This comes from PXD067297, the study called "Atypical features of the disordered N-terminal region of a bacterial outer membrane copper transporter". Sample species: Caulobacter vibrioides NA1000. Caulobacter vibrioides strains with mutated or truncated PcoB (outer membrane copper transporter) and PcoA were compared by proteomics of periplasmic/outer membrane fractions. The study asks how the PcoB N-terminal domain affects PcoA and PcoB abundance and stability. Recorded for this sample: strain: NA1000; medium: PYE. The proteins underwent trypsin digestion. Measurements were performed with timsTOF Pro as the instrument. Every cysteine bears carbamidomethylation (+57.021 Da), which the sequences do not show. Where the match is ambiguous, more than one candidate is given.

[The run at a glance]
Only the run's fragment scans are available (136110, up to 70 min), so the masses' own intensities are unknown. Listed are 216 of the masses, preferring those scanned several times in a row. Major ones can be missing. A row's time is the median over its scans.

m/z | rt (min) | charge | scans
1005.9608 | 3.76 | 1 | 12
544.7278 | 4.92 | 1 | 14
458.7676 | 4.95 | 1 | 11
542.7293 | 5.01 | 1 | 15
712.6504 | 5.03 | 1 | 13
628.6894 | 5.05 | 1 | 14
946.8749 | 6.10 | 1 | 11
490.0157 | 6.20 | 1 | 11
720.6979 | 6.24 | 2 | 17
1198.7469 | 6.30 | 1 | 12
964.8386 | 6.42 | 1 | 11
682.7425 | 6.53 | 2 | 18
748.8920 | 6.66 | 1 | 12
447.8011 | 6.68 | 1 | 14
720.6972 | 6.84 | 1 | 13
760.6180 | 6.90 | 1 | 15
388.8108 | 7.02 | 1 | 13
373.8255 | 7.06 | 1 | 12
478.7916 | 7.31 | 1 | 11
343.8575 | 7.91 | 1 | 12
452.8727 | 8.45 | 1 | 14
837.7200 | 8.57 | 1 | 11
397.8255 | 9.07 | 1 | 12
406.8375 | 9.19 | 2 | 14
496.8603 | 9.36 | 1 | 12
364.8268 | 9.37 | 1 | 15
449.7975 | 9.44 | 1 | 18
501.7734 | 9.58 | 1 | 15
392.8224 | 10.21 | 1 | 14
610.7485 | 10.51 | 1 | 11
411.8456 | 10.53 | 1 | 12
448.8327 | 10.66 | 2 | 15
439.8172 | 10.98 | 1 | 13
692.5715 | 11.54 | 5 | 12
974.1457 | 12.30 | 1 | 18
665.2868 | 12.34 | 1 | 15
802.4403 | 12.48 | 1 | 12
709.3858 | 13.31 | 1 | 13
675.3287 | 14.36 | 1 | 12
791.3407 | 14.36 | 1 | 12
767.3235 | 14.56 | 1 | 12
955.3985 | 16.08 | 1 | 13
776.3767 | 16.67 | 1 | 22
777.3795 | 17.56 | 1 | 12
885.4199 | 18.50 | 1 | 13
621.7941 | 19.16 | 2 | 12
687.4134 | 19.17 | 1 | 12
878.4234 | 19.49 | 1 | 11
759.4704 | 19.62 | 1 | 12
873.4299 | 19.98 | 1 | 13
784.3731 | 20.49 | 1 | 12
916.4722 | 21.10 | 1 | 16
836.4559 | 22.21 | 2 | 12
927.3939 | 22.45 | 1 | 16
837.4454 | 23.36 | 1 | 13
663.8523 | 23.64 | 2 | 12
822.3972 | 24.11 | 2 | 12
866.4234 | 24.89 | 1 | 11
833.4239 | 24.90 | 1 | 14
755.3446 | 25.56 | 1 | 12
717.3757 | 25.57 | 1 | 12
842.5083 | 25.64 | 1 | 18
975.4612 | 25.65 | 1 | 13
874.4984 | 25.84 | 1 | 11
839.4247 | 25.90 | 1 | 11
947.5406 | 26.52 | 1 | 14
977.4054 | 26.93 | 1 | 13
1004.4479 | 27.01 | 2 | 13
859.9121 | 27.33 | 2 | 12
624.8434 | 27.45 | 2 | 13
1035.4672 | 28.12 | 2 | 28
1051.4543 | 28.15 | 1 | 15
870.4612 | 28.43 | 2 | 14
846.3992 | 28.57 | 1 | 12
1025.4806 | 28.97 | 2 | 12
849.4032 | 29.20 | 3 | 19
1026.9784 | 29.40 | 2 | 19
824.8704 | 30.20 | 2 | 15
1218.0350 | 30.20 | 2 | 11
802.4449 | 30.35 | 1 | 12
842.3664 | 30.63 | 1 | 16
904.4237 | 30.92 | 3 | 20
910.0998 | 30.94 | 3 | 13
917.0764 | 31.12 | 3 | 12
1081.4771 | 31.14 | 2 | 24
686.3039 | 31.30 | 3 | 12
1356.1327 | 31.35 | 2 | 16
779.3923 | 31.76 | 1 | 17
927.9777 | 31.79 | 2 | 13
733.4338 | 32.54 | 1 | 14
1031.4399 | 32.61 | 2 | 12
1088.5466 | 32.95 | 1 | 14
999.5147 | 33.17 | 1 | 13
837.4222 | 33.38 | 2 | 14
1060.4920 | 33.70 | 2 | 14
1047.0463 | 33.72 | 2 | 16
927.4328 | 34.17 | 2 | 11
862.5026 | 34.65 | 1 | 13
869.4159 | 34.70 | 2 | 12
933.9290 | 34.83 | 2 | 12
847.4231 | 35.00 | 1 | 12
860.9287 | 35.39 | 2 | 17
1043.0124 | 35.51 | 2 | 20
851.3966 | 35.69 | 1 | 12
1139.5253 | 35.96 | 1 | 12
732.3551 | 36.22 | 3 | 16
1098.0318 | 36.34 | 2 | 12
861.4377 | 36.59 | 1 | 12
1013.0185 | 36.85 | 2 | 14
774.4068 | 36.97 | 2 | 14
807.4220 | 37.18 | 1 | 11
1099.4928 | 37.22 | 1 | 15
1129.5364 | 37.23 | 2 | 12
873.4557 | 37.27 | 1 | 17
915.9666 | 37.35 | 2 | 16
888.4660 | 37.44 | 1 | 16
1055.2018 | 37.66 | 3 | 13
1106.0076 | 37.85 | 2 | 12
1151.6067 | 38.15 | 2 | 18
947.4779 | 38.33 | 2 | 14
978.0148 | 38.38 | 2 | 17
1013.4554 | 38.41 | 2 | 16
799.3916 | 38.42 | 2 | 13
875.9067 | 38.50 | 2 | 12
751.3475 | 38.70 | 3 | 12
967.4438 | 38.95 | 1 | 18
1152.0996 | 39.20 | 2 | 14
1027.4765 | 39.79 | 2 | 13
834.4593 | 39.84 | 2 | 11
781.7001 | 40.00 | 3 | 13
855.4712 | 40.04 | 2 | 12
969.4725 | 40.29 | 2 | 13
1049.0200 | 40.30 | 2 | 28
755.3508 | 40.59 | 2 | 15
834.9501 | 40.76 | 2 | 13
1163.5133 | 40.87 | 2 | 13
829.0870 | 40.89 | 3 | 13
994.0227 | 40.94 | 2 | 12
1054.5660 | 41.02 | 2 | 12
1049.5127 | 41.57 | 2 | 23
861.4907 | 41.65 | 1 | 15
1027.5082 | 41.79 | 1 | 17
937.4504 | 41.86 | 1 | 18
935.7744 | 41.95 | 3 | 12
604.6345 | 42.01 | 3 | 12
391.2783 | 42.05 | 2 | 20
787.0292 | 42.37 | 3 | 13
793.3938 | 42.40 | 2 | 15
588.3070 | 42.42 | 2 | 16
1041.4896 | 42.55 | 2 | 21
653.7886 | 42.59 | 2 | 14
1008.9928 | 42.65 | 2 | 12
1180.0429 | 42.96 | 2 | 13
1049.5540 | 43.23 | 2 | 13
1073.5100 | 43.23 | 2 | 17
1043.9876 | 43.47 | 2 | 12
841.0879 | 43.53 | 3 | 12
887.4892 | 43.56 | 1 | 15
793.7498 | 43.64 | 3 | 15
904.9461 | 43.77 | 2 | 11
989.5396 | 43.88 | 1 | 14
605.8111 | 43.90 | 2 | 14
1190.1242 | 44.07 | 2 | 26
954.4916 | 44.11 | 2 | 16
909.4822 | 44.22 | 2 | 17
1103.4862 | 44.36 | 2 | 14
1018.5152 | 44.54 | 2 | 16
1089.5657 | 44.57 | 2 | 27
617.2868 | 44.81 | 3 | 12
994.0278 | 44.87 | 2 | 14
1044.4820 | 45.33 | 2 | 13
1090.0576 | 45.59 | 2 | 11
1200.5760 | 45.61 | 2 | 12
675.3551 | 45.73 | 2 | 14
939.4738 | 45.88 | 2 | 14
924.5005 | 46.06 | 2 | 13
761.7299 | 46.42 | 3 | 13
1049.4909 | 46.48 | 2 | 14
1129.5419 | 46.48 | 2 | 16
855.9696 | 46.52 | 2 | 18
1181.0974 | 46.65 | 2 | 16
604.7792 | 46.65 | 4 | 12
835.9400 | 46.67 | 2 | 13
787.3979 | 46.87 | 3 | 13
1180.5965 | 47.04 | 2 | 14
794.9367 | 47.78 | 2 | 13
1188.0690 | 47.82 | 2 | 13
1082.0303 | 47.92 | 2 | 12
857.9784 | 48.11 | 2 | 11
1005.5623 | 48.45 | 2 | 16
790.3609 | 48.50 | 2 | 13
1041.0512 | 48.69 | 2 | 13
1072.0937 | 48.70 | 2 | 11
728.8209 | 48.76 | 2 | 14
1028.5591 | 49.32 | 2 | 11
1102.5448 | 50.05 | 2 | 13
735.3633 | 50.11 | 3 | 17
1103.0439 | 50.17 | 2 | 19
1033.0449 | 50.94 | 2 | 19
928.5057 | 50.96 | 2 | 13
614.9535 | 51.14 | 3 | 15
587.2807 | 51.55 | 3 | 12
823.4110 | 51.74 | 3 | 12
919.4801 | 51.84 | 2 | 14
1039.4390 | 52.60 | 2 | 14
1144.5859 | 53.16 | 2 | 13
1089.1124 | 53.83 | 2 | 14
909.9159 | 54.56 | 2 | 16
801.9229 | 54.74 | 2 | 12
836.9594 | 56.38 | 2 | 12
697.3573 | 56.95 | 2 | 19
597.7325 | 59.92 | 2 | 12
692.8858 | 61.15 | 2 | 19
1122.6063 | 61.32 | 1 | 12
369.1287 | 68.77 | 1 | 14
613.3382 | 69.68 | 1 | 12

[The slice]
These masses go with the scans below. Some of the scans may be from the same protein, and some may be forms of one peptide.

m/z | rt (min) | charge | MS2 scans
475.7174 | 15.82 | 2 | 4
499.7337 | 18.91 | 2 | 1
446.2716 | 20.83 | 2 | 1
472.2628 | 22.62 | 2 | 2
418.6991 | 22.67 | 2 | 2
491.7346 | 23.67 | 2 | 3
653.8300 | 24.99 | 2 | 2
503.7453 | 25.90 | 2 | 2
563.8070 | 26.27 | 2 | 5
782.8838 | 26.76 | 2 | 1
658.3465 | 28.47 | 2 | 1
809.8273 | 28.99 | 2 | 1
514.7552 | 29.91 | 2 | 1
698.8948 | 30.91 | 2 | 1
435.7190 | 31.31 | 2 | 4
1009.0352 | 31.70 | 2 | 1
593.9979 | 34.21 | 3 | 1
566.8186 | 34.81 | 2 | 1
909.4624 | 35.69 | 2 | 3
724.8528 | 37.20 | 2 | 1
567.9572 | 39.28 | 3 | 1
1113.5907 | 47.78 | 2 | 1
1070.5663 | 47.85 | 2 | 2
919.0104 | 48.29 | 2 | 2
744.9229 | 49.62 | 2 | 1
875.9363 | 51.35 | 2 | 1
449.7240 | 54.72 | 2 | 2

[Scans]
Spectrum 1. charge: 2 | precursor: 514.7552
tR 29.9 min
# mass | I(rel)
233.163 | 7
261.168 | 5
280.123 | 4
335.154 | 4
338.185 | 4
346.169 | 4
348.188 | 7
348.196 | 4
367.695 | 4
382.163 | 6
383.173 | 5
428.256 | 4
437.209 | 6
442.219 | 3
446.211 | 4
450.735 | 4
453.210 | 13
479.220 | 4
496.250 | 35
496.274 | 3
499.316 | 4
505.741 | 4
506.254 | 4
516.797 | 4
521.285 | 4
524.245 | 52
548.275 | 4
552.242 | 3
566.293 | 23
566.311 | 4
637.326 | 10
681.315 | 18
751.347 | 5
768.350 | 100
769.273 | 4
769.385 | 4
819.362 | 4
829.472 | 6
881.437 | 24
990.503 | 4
Hits:
1. FLSDLAHPE: high, 99%
Peak identities:
233.163 → a_2
348.188 → b_3
382.163 → y_3
437.209 → DLAH internal
453.210 → y_4
505.741 → parent-H2O^2+
548.275 → y_5-H2O
566.293 → y_5
681.315 → y_6
768.350 → y_7
881.437 → b_8

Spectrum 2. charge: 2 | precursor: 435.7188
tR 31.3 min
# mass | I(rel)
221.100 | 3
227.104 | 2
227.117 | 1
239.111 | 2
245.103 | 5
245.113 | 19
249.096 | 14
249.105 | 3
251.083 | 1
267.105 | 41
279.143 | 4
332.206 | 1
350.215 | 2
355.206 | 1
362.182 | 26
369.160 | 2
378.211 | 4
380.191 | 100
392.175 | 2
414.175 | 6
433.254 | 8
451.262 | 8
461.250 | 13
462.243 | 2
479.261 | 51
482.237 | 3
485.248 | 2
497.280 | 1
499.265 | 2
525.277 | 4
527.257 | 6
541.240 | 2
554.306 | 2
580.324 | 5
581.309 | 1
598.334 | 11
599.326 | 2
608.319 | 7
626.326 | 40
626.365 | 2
Hits:
1. EHLVFPE: fairly high, 95%
Peak identities:
227.104 → y_2-H2O
239.111 → a_2
245.113 → y_2
249.096 → b_2-H2O
267.105 → b_2
350.215 → HLV internal
362.182 → b_3-H2O
380.191 → b_3
392.175 → y_3
451.262 → a_4
461.250 → b_4-H2O
479.261 → b_4
598.334 → a_5
608.319 → b_5-H2O
626.326 → b_5

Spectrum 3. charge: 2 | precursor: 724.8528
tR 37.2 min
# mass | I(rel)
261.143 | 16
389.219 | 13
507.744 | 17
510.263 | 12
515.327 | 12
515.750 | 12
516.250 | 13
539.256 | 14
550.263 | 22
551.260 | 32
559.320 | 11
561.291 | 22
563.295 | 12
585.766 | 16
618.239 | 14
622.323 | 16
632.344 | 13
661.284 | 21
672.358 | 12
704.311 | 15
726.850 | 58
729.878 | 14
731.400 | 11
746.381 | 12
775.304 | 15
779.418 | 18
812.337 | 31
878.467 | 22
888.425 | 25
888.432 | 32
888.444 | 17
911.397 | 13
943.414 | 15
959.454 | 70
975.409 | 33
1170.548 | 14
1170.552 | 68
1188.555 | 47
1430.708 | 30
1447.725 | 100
Hits:
1. LQFDQANAAASALE: medium, 75%
Peak identities:
261.143 → y_2
389.219 → b_3
561.291 → y_6
746.381 → y_8
888.425 → b_8
959.454 → b_9
1170.552 → b_12-H2O
1188.555 → b_12

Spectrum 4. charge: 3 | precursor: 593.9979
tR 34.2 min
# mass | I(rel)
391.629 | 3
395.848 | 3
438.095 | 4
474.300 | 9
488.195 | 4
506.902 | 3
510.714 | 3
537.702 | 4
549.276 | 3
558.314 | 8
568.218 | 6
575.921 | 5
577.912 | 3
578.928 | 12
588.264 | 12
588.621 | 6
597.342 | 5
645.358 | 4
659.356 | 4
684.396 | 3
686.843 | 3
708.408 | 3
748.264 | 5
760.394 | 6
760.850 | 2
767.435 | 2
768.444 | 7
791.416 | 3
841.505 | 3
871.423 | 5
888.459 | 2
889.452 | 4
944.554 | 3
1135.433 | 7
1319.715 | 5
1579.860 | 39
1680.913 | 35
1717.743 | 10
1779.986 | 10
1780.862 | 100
Hits:
1. VTGDLTLHGVTKPVTLE: very low, 30%
Peak identities:
558.314 → y_5
597.342 → y_11^2+
1319.715 → b_13
1579.860 → y_15
1680.913 → y_16
1779.986 → parent

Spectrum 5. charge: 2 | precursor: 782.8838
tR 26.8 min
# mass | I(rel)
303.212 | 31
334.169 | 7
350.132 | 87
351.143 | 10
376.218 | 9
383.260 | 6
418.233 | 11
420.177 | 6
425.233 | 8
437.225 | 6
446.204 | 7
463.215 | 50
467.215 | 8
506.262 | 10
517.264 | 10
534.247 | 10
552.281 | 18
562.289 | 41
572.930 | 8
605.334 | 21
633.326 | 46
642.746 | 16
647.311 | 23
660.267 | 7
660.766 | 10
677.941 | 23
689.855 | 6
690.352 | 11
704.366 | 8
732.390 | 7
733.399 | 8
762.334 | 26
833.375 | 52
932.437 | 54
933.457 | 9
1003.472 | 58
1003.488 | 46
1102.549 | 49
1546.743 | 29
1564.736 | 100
Hits:
1. ADYLVAVADNDDKR: high, 99%
Peak identities:
303.212 → y_2
350.132 → b_3
418.233 → y_3
463.215 → b_4
562.289 → b_5
633.326 → b_6
647.311 → y_5
689.855 → y_12^2+
690.352 → y_12^2+ isotope
732.390 → b_7
762.334 → y_6
833.375 → y_7
932.437 → y_8
1003.488 → y_9
1102.549 → y_10

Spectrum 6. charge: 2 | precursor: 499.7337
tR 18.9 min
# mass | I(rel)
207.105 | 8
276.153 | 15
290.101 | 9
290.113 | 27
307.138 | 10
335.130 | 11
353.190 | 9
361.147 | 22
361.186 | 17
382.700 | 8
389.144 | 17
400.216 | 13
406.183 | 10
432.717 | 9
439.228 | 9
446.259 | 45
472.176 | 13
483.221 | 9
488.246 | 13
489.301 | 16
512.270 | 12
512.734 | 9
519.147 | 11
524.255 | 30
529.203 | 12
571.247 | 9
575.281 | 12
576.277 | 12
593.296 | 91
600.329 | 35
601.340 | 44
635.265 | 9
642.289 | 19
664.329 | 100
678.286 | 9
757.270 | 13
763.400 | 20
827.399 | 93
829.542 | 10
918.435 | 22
Hits:
1. GNYAM(ox)GLKE: high, 99%
Peak identities:
276.153 → y_2
307.138 → a_3
335.130 → b_3
389.144 → b_4-NH3
446.259 → y_4
575.281 → y_5-H2O
576.277 → y_5-NH3
593.296 → y_5
600.329 → y_6-CH4SO
664.329 → y_6
827.399 → y_7

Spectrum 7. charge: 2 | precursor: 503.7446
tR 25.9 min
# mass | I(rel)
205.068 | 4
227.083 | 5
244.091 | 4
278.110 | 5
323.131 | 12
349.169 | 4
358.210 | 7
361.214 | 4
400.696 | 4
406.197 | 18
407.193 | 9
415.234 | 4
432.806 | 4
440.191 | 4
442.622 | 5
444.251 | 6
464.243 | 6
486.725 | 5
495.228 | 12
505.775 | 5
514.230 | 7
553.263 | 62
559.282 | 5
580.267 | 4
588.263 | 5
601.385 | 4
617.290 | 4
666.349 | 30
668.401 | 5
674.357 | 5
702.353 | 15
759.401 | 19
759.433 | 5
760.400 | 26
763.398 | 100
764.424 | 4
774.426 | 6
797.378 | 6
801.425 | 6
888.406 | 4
Hits:
1. ENPLFGSDK: high, 99%
Peak identities:
244.091 → b_2
323.131 → b_3-H2O
349.169 → y_3
358.210 → PLF internal
406.197 → y_4
415.234 → PLFG internal
495.228 → parent-NH3^2+
553.263 → y_5
617.290 → PLFGSD internal
666.349 → y_6
763.398 → y_7

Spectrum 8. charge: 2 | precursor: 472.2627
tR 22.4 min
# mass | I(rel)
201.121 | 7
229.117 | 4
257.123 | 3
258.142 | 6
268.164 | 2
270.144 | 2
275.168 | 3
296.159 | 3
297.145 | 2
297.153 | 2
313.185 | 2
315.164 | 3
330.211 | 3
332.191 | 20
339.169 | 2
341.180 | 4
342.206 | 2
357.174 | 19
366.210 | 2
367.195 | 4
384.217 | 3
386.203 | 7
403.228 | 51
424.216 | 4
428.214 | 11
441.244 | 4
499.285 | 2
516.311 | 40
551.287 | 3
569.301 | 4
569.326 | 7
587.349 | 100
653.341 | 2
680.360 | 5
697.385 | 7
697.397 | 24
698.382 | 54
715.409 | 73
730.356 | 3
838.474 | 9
Hits:
1. DLQAIAGQK: high, 99%
Peak identities:
201.121 → a_2
229.117 → b_2
257.123 → AGQ internal
258.142 → y_2-NH3
275.168 → y_2
313.185 → LQA internal
315.164 → y_3-NH3
332.191 → y_3
357.174 → b_3
386.203 → y_4-NH3
403.228 → y_4
428.214 → b_4
499.285 → y_5-NH3
516.311 → y_5
587.349 → y_6
698.382 → y_7-NH3
715.409 → y_7

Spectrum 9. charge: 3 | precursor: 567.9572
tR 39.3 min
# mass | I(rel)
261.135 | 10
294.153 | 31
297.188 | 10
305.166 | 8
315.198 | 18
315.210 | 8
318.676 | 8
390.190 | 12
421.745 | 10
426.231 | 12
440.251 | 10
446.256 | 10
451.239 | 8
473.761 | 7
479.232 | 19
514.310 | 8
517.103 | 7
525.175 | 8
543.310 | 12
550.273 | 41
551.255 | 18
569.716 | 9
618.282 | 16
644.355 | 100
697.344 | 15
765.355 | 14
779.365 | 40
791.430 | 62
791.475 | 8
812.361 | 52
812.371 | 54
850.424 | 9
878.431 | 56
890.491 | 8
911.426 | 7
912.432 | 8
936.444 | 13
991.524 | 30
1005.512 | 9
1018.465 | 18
Hits:
1. GHVGGAAFDVFTVEPAK: high, 99%
Peak identities:
294.153 → b_3
297.188 → y_3-H2O
315.198 → y_3
390.190 → b_5-H2O
426.231 → y_4-H2O
451.239 → a_6
479.232 → b_6
543.310 → y_5
550.273 → b_7
644.355 → y_6
697.344 → b_8
791.430 → y_7
812.371 → b_9
890.491 → y_8
911.426 → b_10
912.432 → b_10 isotope
1005.512 → y_9

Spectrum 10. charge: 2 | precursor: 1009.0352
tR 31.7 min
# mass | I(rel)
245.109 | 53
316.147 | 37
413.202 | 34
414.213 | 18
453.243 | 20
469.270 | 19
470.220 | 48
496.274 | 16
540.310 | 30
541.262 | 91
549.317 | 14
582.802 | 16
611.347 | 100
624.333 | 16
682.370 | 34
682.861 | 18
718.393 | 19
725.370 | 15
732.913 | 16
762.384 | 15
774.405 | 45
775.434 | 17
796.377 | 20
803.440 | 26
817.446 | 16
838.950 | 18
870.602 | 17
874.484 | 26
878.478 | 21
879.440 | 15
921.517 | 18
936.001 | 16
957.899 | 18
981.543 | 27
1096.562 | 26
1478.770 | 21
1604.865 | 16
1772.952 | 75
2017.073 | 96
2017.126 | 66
Hits:
1. AKTPAAAPTATDPVAIAGPAPE: high, 99%
Peak identities:
245.109 → y_2
316.147 → y_3
413.202 → y_4
469.270 → b_5
470.220 → y_5
540.310 → b_6
541.262 → y_6
611.347 → b_7
682.370 → b_15^2+
725.370 → y_8
878.478 → b_20-NH3^2+
921.517 → y_10
981.543 → b_11
1096.562 → b_12
1604.865 → b_18
1772.952 → b_20

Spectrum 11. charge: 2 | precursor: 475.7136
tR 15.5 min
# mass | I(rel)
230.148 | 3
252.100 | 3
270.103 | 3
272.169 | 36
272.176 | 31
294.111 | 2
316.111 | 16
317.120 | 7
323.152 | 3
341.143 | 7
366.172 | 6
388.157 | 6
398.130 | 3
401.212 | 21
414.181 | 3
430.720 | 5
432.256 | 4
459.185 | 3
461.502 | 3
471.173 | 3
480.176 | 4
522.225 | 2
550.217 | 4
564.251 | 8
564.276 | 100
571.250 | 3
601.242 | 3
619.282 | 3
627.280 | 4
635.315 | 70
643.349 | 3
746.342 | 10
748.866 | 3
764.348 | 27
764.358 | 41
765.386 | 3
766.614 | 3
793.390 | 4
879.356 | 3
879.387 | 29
Hits:
1. ADQ(deam)AYEPR: high, 99%
Peak identities:
272.169 → y_2
316.111 → b_3
401.212 → y_3
550.217 → b_5
564.276 → y_4
635.315 → y_5
746.342 → y_6-H2O
764.358 → y_6
879.387 → y_7

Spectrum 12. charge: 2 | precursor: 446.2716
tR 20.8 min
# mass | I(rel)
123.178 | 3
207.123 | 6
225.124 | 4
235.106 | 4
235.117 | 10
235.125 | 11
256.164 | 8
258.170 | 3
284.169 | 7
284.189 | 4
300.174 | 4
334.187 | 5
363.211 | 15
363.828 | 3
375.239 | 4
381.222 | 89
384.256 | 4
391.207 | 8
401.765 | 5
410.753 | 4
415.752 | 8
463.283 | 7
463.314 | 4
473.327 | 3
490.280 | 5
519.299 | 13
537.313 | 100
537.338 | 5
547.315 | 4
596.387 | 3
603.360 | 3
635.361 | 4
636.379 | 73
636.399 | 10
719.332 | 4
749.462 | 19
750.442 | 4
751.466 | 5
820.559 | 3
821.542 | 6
Hits:
1. AALVGVPHK: high, 99%
Peak identities:
207.123 → PH-CO internal
235.117 → PH internal
256.164 → b_3
284.169 → y_2
334.187 → VPH internal
363.211 → y_3-H2O
375.239 → y_7^2+
381.222 → y_3
391.207 → GVPH internal
410.753 → y_8^2+
537.313 → y_5
636.379 → y_6
749.462 → y_7

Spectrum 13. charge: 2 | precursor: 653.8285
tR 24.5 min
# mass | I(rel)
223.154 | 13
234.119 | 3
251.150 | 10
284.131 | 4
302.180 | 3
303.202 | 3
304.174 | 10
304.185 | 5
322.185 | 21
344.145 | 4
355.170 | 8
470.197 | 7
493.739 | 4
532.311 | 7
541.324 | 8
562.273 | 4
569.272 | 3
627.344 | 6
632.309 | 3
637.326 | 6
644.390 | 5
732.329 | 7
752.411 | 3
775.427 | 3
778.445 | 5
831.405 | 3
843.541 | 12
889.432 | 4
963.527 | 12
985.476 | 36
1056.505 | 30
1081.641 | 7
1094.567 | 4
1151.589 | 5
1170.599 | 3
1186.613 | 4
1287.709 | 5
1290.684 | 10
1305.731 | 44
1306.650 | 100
Hits:
1. HLAPGVYVDAAGH: high, 99%
Peak identities:
223.154 → a_2
251.150 → b_2
284.131 → y_3
304.174 → b_3-H2O
322.185 → b_3
355.170 → y_4
470.197 → y_5
569.272 → y_6
732.329 → y_7
831.405 → y_8
985.476 → y_10
1056.505 → y_11
1094.567 → b_11
1151.589 → b_12
1306.650 → parent

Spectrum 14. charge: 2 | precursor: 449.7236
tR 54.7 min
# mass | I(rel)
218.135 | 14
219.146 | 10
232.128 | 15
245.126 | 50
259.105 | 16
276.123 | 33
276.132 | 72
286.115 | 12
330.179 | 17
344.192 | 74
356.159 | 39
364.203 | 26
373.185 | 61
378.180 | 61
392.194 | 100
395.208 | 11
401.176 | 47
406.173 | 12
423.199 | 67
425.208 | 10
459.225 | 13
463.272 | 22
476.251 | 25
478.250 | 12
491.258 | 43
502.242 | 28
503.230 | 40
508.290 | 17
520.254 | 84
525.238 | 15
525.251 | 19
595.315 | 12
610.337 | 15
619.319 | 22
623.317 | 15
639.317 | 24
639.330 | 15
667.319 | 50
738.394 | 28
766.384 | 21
Hits:
1. FQFPFVN: fairly high, 95%
Peak identities:
232.128 → y_2
259.105 → b_2-NH3
276.132 → b_2
344.192 → PFV internal
373.185 → QFP internal
392.194 → FPF internal
395.208 → a_3
406.173 → b_3-NH3
423.199 → b_3
459.225 → y_4-NH3
476.251 → y_4
491.258 → FPFV internal
502.242 → b_4-H2O
503.230 → b_4-NH3
520.254 → b_4
623.317 → y_5
667.319 → b_5
738.394 → a_6
766.384 → b_6

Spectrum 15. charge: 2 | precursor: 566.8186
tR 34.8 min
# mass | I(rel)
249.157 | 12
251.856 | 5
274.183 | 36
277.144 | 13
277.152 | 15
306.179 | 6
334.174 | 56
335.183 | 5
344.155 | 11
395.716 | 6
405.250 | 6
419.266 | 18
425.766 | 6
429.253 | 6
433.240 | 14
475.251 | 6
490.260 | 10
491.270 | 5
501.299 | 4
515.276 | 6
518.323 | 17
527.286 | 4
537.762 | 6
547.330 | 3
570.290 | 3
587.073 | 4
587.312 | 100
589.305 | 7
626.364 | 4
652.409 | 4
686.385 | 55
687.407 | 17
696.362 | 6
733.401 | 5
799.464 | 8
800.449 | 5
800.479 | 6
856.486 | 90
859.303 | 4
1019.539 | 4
Hits:
1. LYGIVPTDVR: high, 99%
Peak identities:
249.157 → a_2
274.183 → y_2
277.152 → b_2
306.179 → a_3
334.174 → b_3
335.183 → y_6-NH3^2+
429.253 → b_4-H2O
433.240 → YGIV internal
490.260 → y_4
570.290 → y_5-NH3
587.312 → y_5
686.385 → y_6
799.464 → y_7
856.486 → y_8
1019.539 → y_9

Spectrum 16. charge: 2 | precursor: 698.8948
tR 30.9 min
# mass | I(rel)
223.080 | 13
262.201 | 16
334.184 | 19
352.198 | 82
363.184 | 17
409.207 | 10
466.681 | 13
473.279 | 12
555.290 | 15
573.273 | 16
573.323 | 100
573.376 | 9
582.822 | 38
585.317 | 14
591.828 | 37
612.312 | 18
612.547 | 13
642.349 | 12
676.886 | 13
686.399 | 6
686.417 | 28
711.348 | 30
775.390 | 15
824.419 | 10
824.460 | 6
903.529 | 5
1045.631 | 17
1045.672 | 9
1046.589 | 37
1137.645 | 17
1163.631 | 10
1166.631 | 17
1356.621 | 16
Hits:
1. ITHPYVIPLESK: high, 99%
Peak identities:
334.184 → b_3-H2O
352.198 → b_3
363.184 → y_3
573.323 → y_5
582.822 → y_10-H2O^2+
591.828 → y_10^2+
612.312 → b_5
642.349 → y_11^2+
686.417 → y_6
824.460 → b_7
1163.631 → b_10

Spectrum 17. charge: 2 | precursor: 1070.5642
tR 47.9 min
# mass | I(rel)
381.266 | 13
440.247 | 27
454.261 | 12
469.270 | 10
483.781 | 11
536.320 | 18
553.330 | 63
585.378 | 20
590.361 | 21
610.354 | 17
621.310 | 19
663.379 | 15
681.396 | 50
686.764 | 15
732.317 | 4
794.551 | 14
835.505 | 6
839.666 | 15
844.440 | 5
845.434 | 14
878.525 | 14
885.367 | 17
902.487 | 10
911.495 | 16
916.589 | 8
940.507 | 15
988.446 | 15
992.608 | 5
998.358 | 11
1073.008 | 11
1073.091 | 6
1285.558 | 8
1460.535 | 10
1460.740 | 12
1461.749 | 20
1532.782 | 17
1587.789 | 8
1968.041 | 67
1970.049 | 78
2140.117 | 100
Hits:
1. ATPAIVGAPVICVGNVTMGGAGK: fairly high, 90%
Peak identities:
454.261 → b_5
553.330 → b_6
610.354 → b_7
621.310 → y_7
663.379 → b_8-H2O
681.396 → b_8
1587.789 → y_17
1968.041 → y_21
2140.117 → parent

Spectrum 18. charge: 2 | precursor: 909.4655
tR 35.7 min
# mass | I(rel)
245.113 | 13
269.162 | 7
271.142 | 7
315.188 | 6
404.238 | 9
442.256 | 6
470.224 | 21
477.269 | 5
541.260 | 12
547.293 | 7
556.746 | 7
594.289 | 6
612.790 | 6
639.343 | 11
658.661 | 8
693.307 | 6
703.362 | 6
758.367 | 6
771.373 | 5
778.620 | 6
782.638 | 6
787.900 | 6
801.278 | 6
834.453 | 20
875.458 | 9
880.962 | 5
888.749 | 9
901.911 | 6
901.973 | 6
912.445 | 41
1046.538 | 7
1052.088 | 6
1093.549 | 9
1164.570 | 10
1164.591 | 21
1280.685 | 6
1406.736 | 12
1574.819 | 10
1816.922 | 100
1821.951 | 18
Against scan 10, the neutral mass is about 199.14 Da lighter. Recurring here: scan 10's y_2, y_5 and y_6.
Hits:
1. TPAAAPTATDPVAIAGPAPE: fairly high, 90%
Peak identities:
245.113 → y_2
470.224 → y_5
541.260 → y_6
1093.549 → b_12
1164.591 → b_13
1406.736 → y_15

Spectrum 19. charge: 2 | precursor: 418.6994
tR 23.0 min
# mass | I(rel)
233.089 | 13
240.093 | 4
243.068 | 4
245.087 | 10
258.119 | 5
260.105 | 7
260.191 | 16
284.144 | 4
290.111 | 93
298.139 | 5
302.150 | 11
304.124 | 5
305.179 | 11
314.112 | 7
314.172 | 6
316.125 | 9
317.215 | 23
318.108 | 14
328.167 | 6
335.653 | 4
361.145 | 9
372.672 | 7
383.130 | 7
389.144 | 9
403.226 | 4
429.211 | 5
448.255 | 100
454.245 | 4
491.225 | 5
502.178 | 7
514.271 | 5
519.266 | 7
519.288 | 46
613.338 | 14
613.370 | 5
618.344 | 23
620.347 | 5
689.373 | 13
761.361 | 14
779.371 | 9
Hits:
1. GN(-nh3)YAMGLK: very low, 35%
Peak identities:
260.105 → AMG internal
260.191 → y_2
290.111 → a_3
302.150 → MGL internal
317.215 → y_3
318.108 → b_3
361.145 → a_4
389.144 → b_4
448.255 → y_4
502.178 → b_5-H2O
519.288 → y_5
779.371 → y_7

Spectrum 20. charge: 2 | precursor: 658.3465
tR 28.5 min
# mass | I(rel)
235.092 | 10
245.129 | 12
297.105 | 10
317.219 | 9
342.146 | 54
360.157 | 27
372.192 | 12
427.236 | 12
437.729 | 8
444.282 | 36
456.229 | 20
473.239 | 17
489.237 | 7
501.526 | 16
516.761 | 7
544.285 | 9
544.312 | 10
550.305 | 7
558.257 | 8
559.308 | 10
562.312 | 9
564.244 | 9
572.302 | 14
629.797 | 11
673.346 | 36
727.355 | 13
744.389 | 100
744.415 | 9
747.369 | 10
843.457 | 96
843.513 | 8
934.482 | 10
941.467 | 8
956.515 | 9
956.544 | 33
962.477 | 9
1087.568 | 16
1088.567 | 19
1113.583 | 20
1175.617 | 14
Hits:
1. EVMIVANDPTVK: high, 99%
Peak identities:
245.129 → MI internal
342.146 → b_3-H2O
360.157 → b_3
444.282 → y_4
473.239 → b_4
544.285 → y_10^2+
544.312 → a_5
559.308 → y_5
572.302 → b_5
673.346 → y_6
727.355 → y_7-NH3
744.389 → y_7
843.457 → y_8
956.544 → y_9
1087.568 → y_10
1088.567 → y_10 isotope

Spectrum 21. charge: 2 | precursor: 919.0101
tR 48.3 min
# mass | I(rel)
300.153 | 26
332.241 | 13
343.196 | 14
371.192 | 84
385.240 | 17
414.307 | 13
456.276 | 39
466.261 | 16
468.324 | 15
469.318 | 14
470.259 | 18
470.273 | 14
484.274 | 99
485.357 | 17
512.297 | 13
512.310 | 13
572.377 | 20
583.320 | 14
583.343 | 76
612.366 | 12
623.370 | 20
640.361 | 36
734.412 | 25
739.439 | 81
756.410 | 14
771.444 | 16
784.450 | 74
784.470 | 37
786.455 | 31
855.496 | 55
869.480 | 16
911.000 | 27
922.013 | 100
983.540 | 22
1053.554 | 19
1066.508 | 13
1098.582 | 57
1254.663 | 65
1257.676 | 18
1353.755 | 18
Hits:
1. DAIALVGVDQAPDAGLLAK: high, 99%
Peak identities:
300.153 → b_3
343.196 → a_4
371.192 → b_4
466.261 → b_5-H2O
484.274 → b_5
572.377 → y_6
583.343 → b_6
612.366 → a_7
640.361 → b_7
739.439 → b_8
784.450 → y_8
855.496 → y_9
983.540 → y_10
1053.554 → b_11
1098.582 → y_11
1254.663 → y_13
1353.755 → y_14

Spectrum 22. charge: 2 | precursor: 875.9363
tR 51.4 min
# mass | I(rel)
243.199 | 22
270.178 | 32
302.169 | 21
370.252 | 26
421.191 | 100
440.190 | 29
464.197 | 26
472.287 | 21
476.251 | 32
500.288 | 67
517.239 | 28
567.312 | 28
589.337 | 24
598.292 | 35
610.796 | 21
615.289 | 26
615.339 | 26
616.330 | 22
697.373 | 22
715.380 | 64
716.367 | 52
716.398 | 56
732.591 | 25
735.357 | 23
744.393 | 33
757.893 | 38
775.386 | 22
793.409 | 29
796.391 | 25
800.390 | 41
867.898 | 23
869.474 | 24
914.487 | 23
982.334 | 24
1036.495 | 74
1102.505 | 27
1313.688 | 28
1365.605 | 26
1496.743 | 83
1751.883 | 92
Hits:
1. GIVVMNTPFGNSITTAE: fairly high, 90%
Peak identities:
270.178 → b_3
302.169 → SIT internal
421.191 → y_4
500.288 → b_5
697.373 → b_7-H2O
715.380 → b_7
735.357 → y_7
1036.495 → y_10
1365.605 → y_13-NH3

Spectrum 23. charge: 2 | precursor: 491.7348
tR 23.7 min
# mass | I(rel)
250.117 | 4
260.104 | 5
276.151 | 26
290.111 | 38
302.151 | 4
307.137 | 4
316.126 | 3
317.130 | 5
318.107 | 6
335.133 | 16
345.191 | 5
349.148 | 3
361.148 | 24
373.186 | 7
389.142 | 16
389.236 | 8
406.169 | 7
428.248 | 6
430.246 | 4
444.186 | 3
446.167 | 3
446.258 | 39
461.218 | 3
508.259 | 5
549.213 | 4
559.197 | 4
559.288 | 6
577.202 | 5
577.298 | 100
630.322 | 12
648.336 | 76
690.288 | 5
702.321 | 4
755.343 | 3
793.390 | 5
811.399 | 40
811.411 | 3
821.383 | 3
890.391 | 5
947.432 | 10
Against scan 6, this peptide measures about 16.00 Da lighter. Shared peaks include that scan's b_3, y_2 and y_4. Moved by the same mass: that scan's y_5 to 577.298, y_6 to 648.336, y_7 to 811.399.
Hits:
1. GNYAMGLKE: high, 99%
Peak identities:
260.104 → AMG internal
276.151 → y_2
302.151 → MGL internal
307.137 → a_3
318.107 → b_3-NH3
335.133 → b_3
349.148 → NYA internal
373.186 → AMGL internal
389.142 → b_4-NH3
389.236 → y_3
406.169 → b_4
428.248 → y_4-H2O
430.246 → MGLK internal
446.258 → y_4
559.288 → y_5-H2O
577.202 → b_6-NH3
577.298 → y_5
630.322 → y_6-H2O
648.336 → y_6
690.288 → b_7-NH3
793.390 → y_7-H2O
811.399 → y_7

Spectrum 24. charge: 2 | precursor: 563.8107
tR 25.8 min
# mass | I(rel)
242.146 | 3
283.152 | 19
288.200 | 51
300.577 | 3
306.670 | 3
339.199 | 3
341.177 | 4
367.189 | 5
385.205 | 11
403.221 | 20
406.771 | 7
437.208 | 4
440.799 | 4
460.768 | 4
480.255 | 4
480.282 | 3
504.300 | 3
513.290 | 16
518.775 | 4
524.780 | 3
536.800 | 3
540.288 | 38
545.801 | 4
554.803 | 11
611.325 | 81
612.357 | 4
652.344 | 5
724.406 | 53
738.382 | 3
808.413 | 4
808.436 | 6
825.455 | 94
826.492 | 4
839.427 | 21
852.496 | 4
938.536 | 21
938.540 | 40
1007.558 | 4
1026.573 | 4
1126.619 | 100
Hits:
1. TSLTLAHDLR: high, 99%
Peak identities:
288.200 → y_2
385.205 → b_4-H2O
403.221 → b_4
460.768 → y_8-H2O^2+
513.290 → y_9^2+
540.288 → y_4
554.803 → parent-H2O^2+
611.325 → y_5
724.406 → b_7
808.436 → y_7-NH3
825.455 → y_7
839.427 → b_8
938.540 → y_8
1007.558 → y_9-H2O
1126.619 → parent

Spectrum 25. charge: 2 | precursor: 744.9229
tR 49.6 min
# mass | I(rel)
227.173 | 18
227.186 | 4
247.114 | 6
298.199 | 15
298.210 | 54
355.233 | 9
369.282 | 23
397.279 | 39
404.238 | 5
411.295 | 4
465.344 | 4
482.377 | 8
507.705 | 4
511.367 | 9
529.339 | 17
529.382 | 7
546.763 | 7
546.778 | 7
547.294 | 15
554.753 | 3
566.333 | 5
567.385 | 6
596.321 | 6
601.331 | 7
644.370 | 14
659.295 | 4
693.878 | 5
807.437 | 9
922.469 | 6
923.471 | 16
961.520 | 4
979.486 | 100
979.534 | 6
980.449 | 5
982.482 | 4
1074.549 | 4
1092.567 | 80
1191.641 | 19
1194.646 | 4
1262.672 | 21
Hits:
1. LIAVIGDYDGIAIR: high, 99%
Peak identities:
227.173 → b_2
298.210 → b_3
355.233 → GIAI internal
369.282 → a_4
397.279 → b_4
529.339 → y_5
546.778 → y_10^2+
567.385 → b_6
596.321 → y_11^2+
644.370 → y_6
807.437 → y_7
922.469 → y_8
979.486 → y_9
1074.549 → y_10-H2O
1092.567 → y_10
1191.641 → y_11
1262.672 → y_12

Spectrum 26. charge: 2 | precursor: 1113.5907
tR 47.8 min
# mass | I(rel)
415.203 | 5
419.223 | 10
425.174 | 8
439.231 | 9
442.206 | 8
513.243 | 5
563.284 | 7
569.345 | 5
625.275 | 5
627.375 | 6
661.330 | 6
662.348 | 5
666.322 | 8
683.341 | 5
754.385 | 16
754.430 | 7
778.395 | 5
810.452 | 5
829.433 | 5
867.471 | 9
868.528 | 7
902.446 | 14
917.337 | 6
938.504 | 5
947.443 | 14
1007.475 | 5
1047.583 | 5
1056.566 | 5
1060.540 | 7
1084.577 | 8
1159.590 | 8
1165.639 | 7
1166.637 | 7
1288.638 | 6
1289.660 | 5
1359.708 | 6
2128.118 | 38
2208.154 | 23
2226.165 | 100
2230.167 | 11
Hits: none found
Some peaks fit a peptide that may have been co-isolated: NAAGGAALGAIAGAVIGNNVGSGSAGK/2 at m/z 1113.09, with y_5 419.223, b_6 442.206, b_7 513.243, y_8 662.348, b_10 754.385, b_11 867.471, b_12 938.504, y_12 1060.540, b_15 1165.639

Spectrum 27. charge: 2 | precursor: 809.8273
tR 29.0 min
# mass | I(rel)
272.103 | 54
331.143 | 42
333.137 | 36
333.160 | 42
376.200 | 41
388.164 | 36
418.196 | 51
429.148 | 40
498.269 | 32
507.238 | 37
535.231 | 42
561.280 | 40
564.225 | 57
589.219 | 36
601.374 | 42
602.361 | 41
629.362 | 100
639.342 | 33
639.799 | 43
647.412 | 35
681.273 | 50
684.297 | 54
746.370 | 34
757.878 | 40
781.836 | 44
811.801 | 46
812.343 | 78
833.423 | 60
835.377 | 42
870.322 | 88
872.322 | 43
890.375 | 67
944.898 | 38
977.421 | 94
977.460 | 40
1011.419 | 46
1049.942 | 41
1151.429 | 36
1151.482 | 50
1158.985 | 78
Hits:
1. MGAAGFVDCPYCDR: low, 60%
Peak identities:
331.143 → b_4
388.164 → b_5
507.238 → a_6
535.231 → b_6
870.322 → y_6
1151.482 → b_11-H2O

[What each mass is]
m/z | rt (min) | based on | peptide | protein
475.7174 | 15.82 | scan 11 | ADQ(deam)AYEPR | rplE
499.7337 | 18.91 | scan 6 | GNYAM(ox)GLKE | rplE
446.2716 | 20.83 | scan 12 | AALVGVPHK | 3-methylmercaptopropionyl-CoA ligase (A0A0H3C6D9)
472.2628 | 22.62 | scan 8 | DLQAIAGQK | rplE
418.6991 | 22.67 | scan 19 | GN(-nh3)YAMGLK (only a guess) | rplE, if the peptide is right
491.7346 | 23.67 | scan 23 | GNYAMGLKE | rplE
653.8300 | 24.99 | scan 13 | HLAPGVYVDAAGH | Zinc-finger domain protein (A0A0H3C5C9)
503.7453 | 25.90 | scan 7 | ENPLFGSDK | D-3-phosphoglycerate dehydrogenase (A0A0H3CCT7)
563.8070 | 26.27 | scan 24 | TSLTLAHDLR | Riboflavin biosynthesis protein RibD (A0A0H3C5Y7)
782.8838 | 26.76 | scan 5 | ADYLVAVADNDDKR | Carboxymethylenebutenolidase (A0A0H3C9S8)
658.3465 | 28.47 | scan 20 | EVMIVANDPTVK | Methylcrotonyl-CoA carboxylase carboxyl transferase subunit (A0A0H3CBL1)
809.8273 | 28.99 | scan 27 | MGAAGFVDCPYCDR (uncertain) | Zinc-finger domain protein (A0A0H3C5C9), if the peptide is right
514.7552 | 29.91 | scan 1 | FLSDLAHPE | Riboflavin biosynthesis protein RibD (A0A0H3C5Y7)
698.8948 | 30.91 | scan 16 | ITHPYVIPLESK | 3-methylmercaptopropionyl-CoA ligase (A0A0H3C6D9)
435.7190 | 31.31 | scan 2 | EHLVFPE | rplE
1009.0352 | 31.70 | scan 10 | AKTPAAAPTATDPVAIAGPAPE | Zinc-finger domain protein (A0A0H3C5C9)
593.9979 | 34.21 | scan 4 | VTGDLTLHGVTKPVTLE (only a guess) | YceI-like domain protein (A0A0H3CB88), if the peptide is right
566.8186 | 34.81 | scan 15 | LYGIVPTDVR | Methylcrotonyl-CoA carboxylase carboxyl transferase subunit (A0A0H3CBL1)
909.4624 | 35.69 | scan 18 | TPAAAPTATDPVAIAGPAPE | Zinc-finger domain protein (A0A0H3C5C9)
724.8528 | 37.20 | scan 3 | LQFDQANAAASALE (uncertain) | YceI-like domain protein (A0A0H3CB88), if the peptide is right
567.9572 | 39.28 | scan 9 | GHVGGAAFDVFTVEPAK | D-3-phosphoglycerate dehydrogenase (A0A0H3CCT7)
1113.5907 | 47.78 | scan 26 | unknown | -
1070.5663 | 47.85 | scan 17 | ATPAIVGAPVICVGNVTMGGAGK | lpxK
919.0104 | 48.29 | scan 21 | DAIALVGVDQAPDAGLLAK | D-3-phosphoglycerate dehydrogenase (A0A0H3CCT7)
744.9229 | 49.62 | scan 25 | LIAVIGDYDGIAIR | D-3-phosphoglycerate dehydrogenase (A0A0H3CCT7)
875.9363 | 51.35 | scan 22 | GIVVMNTPFGNSITTAE | D-3-phosphoglycerate dehydrogenase (A0A0H3CCT7)
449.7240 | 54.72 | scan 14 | FQFPFVN | rplE

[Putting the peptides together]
- Scans 1 and 24: 2 peptides of Riboflavin biosynthesis protein RibD (CCNA_00929, A0A0H3C5Y7). These scans cover residues 137-145 and 196-205 of its 331 residues.
- Scans 2, 6, 8, 11, 14 and 23: 5 peptides of Large ribosomal subunit protein uL5 (rplE, B8H4E6). These scans cover residues 2-9, 62-70, 132-146 and 179-185 of its 185 residues. Scan 19 may belong here too.
- Scans 7, 9, 21, 22 and 25: 5 peptides of D-3-phosphoglycerate dehydrogenase (CCNA_03322, A0A0H3CCT7). These scans cover residues 38-51, 89-105, 249-274 and 493-511 of its 526 residues.
- Scans 10, 13 and 18: 3 peptides of Zinc-finger domain protein (CCNA_00189, A0A0H3C5C9). These scans cover residues 2-23 and 76-88 of its 88 residues. Scan 27 may belong here too.
- Scans 12 and 16: 2 peptides of 3-methylmercaptopropionyl-CoA ligase (CCNA_01382, A0A0H3C6D9). These scans cover residues 182-193 and 508-516 of its 583 residues.
- Scans 15 and 20: 2 peptides of Methylcrotonyl-CoA carboxylase carboxyl transferase subunit (CCNA_02252, A0A0H3CBL1). These scans cover residues 102-113 and 289-298 of its 530 residues.